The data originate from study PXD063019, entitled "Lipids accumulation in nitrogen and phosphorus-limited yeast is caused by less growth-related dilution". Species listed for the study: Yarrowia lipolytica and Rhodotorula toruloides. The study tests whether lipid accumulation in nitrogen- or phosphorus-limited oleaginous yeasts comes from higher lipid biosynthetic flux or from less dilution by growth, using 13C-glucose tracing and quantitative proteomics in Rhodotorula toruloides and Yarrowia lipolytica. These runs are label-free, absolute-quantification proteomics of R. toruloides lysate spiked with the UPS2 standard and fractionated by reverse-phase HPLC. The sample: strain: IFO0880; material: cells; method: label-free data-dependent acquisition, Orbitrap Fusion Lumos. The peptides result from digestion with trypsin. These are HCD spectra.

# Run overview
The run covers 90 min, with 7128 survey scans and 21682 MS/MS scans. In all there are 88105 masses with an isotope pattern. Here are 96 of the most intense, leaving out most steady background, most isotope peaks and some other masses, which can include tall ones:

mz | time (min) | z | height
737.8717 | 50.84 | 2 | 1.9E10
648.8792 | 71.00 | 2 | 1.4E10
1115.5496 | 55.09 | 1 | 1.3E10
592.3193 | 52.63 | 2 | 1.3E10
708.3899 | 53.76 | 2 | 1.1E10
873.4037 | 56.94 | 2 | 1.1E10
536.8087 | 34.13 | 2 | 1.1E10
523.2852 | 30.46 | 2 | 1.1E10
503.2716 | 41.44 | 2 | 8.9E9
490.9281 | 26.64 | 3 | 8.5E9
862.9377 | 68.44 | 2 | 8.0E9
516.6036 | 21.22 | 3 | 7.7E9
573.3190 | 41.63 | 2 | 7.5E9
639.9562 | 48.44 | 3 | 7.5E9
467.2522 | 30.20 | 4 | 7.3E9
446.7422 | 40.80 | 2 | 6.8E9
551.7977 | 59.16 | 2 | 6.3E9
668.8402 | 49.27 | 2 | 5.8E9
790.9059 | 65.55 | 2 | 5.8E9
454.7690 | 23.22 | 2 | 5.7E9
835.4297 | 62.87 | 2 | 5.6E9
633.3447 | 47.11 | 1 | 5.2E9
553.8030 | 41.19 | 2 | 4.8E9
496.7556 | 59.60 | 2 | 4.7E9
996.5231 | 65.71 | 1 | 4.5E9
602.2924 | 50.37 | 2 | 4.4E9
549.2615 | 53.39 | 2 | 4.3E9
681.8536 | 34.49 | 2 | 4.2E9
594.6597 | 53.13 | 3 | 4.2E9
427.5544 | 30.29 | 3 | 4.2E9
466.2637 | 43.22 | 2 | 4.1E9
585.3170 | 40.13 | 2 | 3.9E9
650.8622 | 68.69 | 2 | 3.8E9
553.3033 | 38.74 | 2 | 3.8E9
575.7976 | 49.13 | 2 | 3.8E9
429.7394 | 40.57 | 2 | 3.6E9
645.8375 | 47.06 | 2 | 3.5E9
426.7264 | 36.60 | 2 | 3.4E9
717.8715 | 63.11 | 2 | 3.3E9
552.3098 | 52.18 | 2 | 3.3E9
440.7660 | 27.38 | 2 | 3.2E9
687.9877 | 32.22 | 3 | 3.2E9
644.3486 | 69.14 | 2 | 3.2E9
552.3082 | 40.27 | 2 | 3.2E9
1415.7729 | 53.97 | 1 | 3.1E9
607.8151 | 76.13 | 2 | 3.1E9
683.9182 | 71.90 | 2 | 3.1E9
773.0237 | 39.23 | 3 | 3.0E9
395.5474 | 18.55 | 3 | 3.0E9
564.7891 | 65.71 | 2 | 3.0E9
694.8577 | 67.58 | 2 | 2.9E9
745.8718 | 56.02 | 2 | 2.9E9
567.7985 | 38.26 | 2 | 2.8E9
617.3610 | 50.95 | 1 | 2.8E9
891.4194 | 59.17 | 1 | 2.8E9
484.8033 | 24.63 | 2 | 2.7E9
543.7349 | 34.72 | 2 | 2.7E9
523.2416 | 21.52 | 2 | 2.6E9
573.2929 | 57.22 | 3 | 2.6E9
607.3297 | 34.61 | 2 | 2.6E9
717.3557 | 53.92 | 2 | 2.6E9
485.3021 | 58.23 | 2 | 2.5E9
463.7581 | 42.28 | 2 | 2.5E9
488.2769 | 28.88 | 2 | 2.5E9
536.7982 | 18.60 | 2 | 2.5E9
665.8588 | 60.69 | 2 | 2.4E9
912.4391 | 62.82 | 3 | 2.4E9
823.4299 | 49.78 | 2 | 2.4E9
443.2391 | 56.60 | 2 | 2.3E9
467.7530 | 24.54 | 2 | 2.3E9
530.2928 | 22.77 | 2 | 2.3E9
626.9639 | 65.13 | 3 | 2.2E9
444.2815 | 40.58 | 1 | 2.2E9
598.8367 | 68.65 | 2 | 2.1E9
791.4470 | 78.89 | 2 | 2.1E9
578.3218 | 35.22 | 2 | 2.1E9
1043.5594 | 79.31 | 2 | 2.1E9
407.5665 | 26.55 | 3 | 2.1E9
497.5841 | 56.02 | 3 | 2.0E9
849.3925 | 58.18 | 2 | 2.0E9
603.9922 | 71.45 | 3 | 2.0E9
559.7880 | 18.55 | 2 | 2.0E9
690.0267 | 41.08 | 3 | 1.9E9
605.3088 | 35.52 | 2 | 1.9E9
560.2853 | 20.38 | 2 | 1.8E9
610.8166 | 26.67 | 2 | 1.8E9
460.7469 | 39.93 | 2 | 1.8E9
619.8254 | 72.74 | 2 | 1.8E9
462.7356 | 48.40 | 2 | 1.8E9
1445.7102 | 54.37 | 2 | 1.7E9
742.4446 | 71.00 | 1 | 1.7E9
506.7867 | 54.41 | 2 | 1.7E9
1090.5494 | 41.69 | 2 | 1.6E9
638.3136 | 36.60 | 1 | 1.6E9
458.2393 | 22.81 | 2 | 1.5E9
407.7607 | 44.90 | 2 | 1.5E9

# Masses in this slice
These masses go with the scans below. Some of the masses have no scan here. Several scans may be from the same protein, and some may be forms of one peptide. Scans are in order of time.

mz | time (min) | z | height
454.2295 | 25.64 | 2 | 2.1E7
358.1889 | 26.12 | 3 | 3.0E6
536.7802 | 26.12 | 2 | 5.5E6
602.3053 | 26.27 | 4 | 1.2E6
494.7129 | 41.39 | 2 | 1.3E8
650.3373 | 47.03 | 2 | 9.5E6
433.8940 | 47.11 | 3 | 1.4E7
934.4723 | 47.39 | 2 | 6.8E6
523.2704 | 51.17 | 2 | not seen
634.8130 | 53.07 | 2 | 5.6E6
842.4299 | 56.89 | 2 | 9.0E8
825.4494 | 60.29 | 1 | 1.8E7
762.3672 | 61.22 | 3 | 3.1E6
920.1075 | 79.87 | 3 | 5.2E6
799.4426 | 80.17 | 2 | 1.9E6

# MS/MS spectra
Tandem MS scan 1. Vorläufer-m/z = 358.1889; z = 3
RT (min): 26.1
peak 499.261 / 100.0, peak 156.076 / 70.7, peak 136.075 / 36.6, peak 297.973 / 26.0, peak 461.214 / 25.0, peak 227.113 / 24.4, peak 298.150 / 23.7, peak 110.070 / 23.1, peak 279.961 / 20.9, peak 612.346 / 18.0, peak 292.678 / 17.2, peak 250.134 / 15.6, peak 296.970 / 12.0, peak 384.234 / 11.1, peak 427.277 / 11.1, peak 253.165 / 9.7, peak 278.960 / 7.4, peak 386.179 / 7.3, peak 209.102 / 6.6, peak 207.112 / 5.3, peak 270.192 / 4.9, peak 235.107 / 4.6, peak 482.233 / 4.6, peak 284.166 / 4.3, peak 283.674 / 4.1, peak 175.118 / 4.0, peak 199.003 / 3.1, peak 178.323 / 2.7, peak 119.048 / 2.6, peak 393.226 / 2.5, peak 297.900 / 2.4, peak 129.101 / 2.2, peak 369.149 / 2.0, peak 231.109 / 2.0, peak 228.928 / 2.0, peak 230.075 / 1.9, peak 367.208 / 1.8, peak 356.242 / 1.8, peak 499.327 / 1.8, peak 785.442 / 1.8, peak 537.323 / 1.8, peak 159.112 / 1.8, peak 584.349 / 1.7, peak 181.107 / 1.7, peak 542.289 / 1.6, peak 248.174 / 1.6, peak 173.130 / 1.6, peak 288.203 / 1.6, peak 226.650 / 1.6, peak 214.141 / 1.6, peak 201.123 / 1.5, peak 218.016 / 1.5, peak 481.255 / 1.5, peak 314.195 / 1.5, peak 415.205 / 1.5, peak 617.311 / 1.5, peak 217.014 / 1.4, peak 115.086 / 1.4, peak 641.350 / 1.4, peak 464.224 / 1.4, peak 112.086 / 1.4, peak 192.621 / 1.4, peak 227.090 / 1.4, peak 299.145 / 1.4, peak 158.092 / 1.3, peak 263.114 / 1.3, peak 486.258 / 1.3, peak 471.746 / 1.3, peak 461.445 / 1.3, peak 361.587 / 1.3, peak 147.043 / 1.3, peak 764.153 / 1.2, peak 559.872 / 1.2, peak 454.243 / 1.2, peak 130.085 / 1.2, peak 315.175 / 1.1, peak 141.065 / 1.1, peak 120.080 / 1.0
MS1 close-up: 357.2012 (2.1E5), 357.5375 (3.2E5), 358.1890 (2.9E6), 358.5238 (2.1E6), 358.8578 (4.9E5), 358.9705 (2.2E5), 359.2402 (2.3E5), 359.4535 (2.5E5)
Sequence: LRNDLYAAH [99%]
From: Enhancer of polycomb-like protein (FGENESH: predicted gene_8.411, A0A0K3CJJ0)
Fragment ions: 110.070 Imm-H, 112.086 Imm-R-NH3, 136.075 Imm-Y, 156.076 y1, 192.621 b3++, 207.112 int YA-CO, 209.102 y2-H2O, 227.113 y2, 230.075 int ND, 231.109 y4++, 235.107 int YA, 250.134 b4++, 253.165 b2-NH3, 270.192 b2, 298.150 y3, 356.242 a3, 367.208 b3-NH3, 384.234 b3, 386.179 int RND, 461.214 y4, 481.255 b4-H2O, 482.233 b4-NH3, 499.261 b4, 584.349 a5, 612.346 b5

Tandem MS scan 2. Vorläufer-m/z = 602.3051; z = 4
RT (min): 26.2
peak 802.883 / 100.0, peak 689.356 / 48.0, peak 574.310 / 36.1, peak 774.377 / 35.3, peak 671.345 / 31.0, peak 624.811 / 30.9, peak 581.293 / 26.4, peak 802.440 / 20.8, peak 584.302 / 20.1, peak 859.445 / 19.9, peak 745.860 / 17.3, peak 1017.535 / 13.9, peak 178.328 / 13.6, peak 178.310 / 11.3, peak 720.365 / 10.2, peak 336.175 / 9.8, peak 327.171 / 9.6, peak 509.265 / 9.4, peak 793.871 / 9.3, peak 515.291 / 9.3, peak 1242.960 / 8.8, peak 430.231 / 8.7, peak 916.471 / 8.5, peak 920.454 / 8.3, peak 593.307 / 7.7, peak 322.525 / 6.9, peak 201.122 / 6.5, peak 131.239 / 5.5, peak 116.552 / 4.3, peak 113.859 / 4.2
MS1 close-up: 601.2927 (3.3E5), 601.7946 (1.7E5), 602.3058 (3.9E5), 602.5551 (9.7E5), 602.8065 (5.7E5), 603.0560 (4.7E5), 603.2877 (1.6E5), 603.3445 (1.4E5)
Sequence: RVSTASSLGGGGQSGSPSLGSGSERK [90%]
From: Vacuolar protein sorting-associated protein 51 homolog (AAT19DRAFT_12479, A0A2T0AGC1)
Fragment ions: 201.122 int SL, 336.175 b7-H2O++, 430.231 b9++, 509.265 y10++, 515.291 b5, 581.293 y12++, 624.811 y13++, 671.345 b7-H2O, 689.356 b7, 720.365 y7, 745.860 y16++, 774.377 y17++, 793.871 y18-H2O++, 802.440 b8, 802.883 y18++, 916.471 b10, 1017.535 y10

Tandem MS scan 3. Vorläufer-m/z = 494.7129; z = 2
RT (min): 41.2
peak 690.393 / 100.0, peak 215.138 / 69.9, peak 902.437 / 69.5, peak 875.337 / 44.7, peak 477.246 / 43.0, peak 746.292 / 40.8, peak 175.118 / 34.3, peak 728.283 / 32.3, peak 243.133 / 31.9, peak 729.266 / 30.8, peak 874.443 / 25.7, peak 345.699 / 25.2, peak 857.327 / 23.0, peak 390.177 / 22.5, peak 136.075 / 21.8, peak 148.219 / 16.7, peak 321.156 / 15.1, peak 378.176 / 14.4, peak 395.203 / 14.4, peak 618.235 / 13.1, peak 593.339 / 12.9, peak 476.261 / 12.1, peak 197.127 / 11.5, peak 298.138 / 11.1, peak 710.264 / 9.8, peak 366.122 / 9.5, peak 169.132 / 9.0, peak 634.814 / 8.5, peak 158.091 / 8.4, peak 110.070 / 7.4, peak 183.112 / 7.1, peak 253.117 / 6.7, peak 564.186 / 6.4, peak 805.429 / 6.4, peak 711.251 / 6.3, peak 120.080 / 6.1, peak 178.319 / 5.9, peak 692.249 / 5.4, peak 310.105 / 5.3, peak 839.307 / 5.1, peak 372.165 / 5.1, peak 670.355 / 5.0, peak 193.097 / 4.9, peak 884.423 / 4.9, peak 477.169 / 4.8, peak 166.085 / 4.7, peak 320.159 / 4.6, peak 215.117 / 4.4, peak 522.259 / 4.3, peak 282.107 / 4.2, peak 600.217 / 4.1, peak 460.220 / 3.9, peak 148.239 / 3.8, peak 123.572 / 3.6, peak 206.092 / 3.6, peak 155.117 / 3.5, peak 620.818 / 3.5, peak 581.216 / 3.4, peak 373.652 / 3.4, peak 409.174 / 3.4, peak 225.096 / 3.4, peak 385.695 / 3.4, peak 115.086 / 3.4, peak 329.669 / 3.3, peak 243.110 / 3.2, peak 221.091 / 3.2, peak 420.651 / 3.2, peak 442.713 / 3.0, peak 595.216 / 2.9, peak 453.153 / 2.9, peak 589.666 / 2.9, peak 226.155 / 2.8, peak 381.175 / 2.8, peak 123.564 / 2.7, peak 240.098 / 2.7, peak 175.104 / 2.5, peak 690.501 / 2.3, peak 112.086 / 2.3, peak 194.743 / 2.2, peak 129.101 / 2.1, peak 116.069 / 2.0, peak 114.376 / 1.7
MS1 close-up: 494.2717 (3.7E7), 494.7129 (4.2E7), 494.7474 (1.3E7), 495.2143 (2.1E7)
Sequence: LEQC[Nethylmaleimide]HSF [99%]
From: Tryptophan--tRNA ligase, cytoplasmic (RHTO0S_10e04874g, A0A061BDP6)
Fragment ions: 110.070 Imm-H, 120.080 Imm-F, 166.085 y1, 215.138 a2, 243.133 b2, 253.117 y2, 372.165 y3-H2O, 373.652 y5++, 390.177 y3, 453.153 int C[Nethylmaleimide]HS, 581.216 int QC[Nethylmaleimide]HS, 600.217 y4-H2O, 618.235 y4, 728.283 y5-H2O, 729.266 y5-NH3, 746.292 y5, 857.327 y6-H2O, 875.337 y6

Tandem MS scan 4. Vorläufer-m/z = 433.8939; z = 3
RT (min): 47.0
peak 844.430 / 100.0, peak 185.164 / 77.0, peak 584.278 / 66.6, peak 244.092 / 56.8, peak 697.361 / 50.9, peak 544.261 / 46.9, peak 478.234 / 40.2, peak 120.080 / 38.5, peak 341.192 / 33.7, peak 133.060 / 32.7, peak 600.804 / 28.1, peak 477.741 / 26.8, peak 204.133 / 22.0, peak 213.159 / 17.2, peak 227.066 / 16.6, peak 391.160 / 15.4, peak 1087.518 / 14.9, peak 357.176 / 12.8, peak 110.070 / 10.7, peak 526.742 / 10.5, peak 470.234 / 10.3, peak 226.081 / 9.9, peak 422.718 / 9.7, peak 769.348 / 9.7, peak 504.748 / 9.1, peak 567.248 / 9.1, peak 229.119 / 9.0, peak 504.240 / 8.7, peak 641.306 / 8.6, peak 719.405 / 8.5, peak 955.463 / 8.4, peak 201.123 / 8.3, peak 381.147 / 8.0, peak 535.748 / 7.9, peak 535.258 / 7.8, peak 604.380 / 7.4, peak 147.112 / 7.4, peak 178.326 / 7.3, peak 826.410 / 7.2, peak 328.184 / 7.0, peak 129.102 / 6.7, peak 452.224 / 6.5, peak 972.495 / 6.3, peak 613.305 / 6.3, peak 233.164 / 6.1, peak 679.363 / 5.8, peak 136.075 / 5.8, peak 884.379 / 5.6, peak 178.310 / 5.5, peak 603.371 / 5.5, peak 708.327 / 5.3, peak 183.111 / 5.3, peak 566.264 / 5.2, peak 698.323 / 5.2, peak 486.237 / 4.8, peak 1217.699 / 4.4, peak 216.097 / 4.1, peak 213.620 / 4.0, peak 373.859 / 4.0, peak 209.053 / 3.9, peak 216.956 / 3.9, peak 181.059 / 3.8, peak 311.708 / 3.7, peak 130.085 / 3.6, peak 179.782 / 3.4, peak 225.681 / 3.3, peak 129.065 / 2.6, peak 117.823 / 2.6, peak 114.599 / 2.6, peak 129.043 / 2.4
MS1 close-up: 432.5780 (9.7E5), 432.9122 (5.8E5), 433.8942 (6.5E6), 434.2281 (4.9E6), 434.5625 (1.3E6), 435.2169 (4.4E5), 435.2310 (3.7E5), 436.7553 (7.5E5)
Sequence: VLDQFLNEHGK [99%]
From: Uncharacterized protein (FGENESH: predicted gene_15.213, A0A0K3CUV2)
Fragment ions: 110.070 Imm-H, 120.080 Imm-F, 129.102 y1-H2O, 130.085 y1-NH3, 147.112 y1, 185.164 a2, 201.123 int LD-CO, 204.133 y2, 213.159 b2, 216.097 int DQ-CO, 229.119 int LD, 244.092 int DQ, 328.184 b3, 341.192 y3, 357.176 int LDQ, 391.160 int DQF, 422.718 y7++, 452.224 y4-H2O, 470.234 y4, 477.741 y8-H2O++, 478.234 y8-NH3++, 504.240 int LDQF, 535.258 y9-H2O++, 535.748 y9-NH3++, 544.261 y9++, 566.264 y5-H2O, 567.248 y5-NH3, 584.278 y5, 600.804 y10++, 697.361 y6, 826.410 y7-H2O, 844.430 y7, 955.463 y8-NH3, 972.495 y8, 1087.518 y9

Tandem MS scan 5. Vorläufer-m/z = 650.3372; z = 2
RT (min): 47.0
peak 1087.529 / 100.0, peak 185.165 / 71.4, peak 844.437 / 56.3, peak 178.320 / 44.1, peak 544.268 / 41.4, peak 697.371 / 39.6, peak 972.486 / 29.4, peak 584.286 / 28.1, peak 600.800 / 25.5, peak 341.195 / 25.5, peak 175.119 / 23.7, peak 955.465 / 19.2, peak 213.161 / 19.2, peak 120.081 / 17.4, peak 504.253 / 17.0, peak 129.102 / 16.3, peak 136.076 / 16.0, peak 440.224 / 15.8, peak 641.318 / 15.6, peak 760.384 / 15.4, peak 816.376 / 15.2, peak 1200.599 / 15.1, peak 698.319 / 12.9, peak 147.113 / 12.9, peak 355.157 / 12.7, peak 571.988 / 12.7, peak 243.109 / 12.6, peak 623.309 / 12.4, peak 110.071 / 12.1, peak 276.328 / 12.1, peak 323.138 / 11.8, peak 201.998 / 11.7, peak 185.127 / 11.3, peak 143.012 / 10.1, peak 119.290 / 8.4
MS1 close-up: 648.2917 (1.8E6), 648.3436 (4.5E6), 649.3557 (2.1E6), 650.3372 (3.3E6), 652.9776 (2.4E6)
The same neutral mass as scan 4, in a different charge state and at about the same time. The peaks in common include scan 4's y3, y5, y6, y7, y8, y9, y9++ and y10++.
Sequence: VLDQFLNEHGK [99%]
From: Uncharacterized protein (FGENESH: predicted gene_15.213, A0A0K3CUV2)
Fragment ions: 110.071 Imm-H, 120.081 Imm-F, 129.102 y1-H2O, 147.113 y1, 185.165 a2, 213.161 b2, 341.195 y3, 544.268 y9++, 584.286 y5, 600.800 y10++, 697.371 y6, 844.437 y7, 955.465 y8-NH3, 972.486 y8, 1087.529 y9, 1200.599 y10

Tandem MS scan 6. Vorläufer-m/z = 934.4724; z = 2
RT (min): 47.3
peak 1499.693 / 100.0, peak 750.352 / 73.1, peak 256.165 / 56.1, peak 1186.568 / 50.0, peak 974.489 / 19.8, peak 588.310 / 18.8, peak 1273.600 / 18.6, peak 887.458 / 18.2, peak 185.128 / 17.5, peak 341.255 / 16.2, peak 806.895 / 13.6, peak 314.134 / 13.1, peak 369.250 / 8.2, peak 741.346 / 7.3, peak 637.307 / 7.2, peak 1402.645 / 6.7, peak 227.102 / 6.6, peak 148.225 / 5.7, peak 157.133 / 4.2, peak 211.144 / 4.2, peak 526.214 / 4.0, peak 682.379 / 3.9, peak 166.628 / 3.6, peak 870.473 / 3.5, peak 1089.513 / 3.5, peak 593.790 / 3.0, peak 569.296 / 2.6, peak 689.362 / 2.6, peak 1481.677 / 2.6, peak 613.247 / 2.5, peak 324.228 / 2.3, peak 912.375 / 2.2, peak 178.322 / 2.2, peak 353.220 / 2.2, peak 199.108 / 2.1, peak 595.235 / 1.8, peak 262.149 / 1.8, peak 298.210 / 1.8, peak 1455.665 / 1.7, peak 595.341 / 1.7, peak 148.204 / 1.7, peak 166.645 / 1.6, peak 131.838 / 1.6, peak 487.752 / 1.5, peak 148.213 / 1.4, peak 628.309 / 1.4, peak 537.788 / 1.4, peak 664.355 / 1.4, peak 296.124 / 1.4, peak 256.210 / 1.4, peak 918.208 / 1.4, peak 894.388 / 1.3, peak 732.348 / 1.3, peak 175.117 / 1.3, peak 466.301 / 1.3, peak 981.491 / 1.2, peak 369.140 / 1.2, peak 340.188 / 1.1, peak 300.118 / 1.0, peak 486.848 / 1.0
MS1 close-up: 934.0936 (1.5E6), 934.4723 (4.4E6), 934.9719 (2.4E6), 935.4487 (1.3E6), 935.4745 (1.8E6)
Sequence: LAALPESPDSPTTPTQSR [99%]
From: Vacuolar protein sorting-associated protein 51 homolog (AAT19DRAFT_12479, A0A2T0AGC1)
Fragment ions: 157.133 a2, 175.117 y1, 185.128 b2, 199.108 int PT, 211.144 int LP, 227.102 int PE, 256.165 b3, 262.149 y2, 296.124 int PES-H2O, 300.118 int SPD, 314.134 int PES, 340.188 int LPE, 341.255 a4, 353.220 int AALP, 369.250 b4, 466.301 b5, 487.752 y9++, 526.214 int PESPD, 588.310 y5, 593.790 y11++, 595.341 b6, 613.247 int PESPDS, 637.307 y12++, 682.379 b7, 689.362 y6, 741.346 y14-H2O++, 750.352 y14++, 806.895 y15++, 887.458 y8, 974.489 y9, 981.491 b10, 1089.513 y10, 1186.568 y11, 1273.600 y12, 1402.645 y13, 1481.677 y14-H2O, 1499.693 y14

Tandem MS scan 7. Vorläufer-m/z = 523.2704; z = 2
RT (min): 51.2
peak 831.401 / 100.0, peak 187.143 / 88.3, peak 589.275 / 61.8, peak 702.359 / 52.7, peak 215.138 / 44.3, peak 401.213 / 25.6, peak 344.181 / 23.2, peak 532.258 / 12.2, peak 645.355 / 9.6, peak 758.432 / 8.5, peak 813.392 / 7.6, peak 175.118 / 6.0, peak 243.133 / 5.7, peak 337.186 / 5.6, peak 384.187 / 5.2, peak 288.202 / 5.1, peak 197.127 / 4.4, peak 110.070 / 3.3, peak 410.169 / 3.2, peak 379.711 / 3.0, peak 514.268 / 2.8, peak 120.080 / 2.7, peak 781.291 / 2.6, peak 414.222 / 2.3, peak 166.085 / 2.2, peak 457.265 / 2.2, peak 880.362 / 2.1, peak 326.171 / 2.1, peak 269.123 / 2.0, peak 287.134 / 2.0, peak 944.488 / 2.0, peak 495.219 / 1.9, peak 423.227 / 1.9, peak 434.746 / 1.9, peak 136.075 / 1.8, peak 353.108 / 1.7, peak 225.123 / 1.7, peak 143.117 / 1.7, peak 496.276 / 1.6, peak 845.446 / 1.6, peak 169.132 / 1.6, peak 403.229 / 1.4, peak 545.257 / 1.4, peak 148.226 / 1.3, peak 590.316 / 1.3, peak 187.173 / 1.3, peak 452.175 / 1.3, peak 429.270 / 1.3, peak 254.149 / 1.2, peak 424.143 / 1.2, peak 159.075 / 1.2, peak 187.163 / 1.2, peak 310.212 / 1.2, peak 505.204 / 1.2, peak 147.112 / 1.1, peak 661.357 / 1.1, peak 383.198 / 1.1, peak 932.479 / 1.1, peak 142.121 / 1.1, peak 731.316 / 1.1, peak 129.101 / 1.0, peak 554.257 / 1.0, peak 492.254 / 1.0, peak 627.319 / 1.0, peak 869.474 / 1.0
Sequence: TLELGMPER [99%]
From: Tryptophan--tRNA ligase, cytoplasmic (RHTO0S_10e04874g, A0A061BDP6)
Fragment ions: 175.118 y1, 187.143 a2, 197.127 b2-H2O, 215.138 b2, 225.123 int LE-H2O, 243.133 int LE, 287.134 y2-NH3, 326.171 b3-H2O, 344.181 b3, 384.187 y3-NH3, 401.213 y3, 429.270 a4, 457.265 b4, 496.276 b5-H2O, 514.268 prec-H2O++, 532.258 y4, 589.275 y5, 627.319 b6-H2O, 702.359 y6, 813.392 y7-H2O, 831.401 y7, 944.488 y8

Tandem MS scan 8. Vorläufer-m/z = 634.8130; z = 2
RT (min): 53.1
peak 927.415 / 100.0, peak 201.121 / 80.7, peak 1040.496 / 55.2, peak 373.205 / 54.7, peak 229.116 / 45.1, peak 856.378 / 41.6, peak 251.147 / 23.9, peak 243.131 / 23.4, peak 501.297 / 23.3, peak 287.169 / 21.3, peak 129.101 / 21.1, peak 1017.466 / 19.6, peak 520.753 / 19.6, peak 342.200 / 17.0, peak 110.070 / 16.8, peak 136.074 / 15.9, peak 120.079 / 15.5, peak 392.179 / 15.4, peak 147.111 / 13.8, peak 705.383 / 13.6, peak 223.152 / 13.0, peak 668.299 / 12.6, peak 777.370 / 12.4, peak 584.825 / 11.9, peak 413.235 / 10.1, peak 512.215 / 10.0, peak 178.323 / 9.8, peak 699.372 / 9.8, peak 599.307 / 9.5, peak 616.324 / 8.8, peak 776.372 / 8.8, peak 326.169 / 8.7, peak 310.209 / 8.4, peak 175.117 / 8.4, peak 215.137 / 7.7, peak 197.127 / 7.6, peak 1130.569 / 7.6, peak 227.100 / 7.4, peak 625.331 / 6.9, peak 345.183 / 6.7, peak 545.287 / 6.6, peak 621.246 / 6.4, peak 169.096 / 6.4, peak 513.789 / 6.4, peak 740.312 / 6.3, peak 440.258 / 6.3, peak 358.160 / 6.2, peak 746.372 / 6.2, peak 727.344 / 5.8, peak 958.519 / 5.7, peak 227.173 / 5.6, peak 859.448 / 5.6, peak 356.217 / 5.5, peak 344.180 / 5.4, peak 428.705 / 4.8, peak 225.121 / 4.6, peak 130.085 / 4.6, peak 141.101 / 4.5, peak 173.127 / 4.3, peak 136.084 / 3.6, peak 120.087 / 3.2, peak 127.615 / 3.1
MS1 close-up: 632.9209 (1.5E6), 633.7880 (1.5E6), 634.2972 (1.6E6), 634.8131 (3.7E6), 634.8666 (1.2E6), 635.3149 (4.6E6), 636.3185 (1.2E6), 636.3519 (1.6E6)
Sequence: DIIAC[Trioxidation]GFKPEK [90%]
From: Tryptophan--tRNA ligase, cytoplasmic (RHTO0S_10e04874g, A0A061BDP6)
Fragment ions: 120.079 Imm-F, 129.101 y1-H2O, 130.085 y1-NH3, 147.111 y1, 201.121 a2, 227.100 int PE, 227.173 int II, 229.116 b2, 342.200 b3, 373.205 y3, 413.235 b4, 501.297 y4, 520.753 y9++, 621.246 b6, 705.383 y6, 856.378 y7, 927.415 y8, 1040.496 y9

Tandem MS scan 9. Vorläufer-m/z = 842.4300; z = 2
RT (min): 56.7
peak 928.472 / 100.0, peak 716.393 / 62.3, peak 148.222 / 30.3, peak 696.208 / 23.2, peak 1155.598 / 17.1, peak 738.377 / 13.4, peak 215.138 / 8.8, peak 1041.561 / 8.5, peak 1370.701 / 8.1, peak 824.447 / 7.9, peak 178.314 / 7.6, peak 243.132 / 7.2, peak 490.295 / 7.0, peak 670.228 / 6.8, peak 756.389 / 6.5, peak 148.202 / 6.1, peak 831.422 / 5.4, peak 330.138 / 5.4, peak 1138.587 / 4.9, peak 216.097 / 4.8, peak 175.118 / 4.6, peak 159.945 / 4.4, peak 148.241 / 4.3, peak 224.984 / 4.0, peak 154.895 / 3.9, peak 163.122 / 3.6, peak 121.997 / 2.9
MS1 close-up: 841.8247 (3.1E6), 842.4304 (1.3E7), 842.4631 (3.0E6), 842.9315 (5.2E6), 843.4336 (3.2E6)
Sequence: ELASQNLPDPETITR [99%]
From: Tryptophan--tRNA ligase, cytoplasmic (RHTO0S_10e04874g, A0A061BDP6)
Fragment ions: 175.118 y1, 215.138 a2, 216.097 int SQ, 243.132 b2, 330.138 int SQN, 490.295 y4, 716.393 y6, 738.377 b7-H2O, 756.389 b7, 831.422 y7, 928.472 y8, 1041.561 y9, 1138.587 y10-NH3, 1155.598 y10, 1370.701 y12

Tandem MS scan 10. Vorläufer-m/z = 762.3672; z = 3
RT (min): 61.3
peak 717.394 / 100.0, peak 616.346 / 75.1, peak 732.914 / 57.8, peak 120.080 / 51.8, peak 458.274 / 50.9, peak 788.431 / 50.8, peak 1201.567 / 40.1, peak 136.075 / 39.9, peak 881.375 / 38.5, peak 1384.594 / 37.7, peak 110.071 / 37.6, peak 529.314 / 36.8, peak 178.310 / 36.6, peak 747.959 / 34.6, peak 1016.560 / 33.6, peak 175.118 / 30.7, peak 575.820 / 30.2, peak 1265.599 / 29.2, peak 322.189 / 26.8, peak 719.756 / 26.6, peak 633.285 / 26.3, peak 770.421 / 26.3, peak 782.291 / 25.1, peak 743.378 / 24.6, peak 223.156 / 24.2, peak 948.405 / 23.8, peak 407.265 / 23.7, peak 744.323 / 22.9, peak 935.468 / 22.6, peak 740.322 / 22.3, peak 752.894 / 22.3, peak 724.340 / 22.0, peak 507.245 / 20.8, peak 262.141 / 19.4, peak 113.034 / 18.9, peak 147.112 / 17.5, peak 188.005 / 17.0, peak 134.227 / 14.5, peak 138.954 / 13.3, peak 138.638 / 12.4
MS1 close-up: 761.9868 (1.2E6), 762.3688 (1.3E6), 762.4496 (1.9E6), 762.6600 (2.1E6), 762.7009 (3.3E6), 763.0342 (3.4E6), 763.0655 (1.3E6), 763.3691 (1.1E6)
Sequence: THDPDSEVSSTLDLATSAPSVR [90%]
From: Proteophosphoglycan 5 (FGENESH: predicted gene_11.14, A0A0K3CLS3)
Fragment ions: 110.071 Imm-H, 175.118 y1, 458.274 y4, 529.314 y5, 616.346 y6, 717.394 y7, 770.421 y8-H2O, 782.291 b7, 788.431 y8, 881.375 b8, 1384.594 b13

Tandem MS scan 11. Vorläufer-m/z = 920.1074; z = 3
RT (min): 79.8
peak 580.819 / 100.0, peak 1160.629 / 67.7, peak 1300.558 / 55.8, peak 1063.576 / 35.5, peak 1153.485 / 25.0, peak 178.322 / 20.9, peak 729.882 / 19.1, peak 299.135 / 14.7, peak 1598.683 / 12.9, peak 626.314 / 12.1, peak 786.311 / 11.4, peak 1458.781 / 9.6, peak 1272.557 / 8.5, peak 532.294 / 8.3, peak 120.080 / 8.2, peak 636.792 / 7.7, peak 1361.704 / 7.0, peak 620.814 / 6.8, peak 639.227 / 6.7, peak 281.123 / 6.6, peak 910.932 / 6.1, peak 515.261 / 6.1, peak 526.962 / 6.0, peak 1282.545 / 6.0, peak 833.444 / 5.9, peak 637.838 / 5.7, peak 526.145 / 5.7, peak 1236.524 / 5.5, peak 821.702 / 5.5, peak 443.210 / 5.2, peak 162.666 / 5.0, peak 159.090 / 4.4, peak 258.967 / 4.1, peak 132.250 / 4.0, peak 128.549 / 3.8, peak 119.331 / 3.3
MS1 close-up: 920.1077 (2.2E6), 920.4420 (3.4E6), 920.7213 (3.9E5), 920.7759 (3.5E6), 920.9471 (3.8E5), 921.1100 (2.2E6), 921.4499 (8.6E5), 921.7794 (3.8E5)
Sequence: unassigned

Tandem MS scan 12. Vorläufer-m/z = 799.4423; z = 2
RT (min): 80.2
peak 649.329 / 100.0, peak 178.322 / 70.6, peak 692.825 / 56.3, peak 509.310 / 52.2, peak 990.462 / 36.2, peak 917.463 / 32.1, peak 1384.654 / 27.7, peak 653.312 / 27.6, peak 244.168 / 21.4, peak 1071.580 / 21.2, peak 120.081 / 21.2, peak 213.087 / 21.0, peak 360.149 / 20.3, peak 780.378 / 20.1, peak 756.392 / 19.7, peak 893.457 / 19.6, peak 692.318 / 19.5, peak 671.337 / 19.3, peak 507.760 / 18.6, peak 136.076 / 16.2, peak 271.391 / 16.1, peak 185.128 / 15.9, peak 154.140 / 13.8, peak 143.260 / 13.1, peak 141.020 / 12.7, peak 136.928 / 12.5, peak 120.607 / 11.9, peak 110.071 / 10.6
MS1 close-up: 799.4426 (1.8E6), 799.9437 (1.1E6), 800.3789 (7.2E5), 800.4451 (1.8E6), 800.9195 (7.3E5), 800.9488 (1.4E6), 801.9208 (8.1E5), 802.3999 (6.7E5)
Sequence: unknown

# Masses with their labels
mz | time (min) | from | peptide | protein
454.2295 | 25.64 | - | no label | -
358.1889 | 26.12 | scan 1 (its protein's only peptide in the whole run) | LRNDLYAAH | Enhancer of polycomb-like protein (A0A0K3CJJ0) (rests on one peptide)
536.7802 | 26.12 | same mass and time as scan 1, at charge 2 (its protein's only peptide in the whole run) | LRNDLYAAH | Enhancer of polycomb-like protein (A0A0K3CJJ0) (rests on one peptide)
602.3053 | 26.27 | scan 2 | RVSTASSLGGGGQSGSPSLGSGSERK | Vacuolar protein sorting-associated protein 51 homolog (A0A2T0AGC1)
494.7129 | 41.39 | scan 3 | LEQC[Nethylmaleimide]HSF | Tryptophan--tRNA ligase, cytoplasmic (A0A061BDP6)
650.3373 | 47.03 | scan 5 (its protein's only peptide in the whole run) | VLDQFLNEHGK | Uncharacterized protein (A0A0K3CUV2) (rests on one peptide)
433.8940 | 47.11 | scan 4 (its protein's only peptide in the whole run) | VLDQFLNEHGK | Uncharacterized protein (A0A0K3CUV2) (rests on one peptide)
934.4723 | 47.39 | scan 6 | LAALPESPDSPTTPTQSR | Vacuolar protein sorting-associated protein 51 homolog (A0A2T0AGC1)
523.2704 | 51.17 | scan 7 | TLELGMPER | Tryptophan--tRNA ligase, cytoplasmic (A0A061BDP6)
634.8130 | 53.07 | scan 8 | DIIAC[Trioxidation]GFKPEK | Tryptophan--tRNA ligase, cytoplasmic (A0A061BDP6)
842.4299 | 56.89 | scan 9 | ELASQNLPDPETITR | Tryptophan--tRNA ligase, cytoplasmic (A0A061BDP6)
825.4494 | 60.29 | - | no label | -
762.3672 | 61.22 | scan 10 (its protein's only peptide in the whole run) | THDPDSEVSSTLDLATSAPSVR | Proteophosphoglycan 5 (A0A0K3CLS3) (rests on one peptide)
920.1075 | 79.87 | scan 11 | no label | -
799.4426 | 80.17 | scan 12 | no label | -

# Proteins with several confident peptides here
- Scans 2 and 6: 2 peptides of Vacuolar protein sorting-associated protein 51 homolog (AAT19DRAFT_12479, A0A2T0AGC1). These scans cover residues 25-50 and 199-216 of its 306 residues.
- Scans 3, 7, 8 and 9: 4 peptides of Tryptophan--tRNA ligase, cytoplasmic (RHTO0S_10e04874g, A0A061BDP6). These scans cover residues 23-37, 88-96, 277-283 and 290-300 of its 564 residues.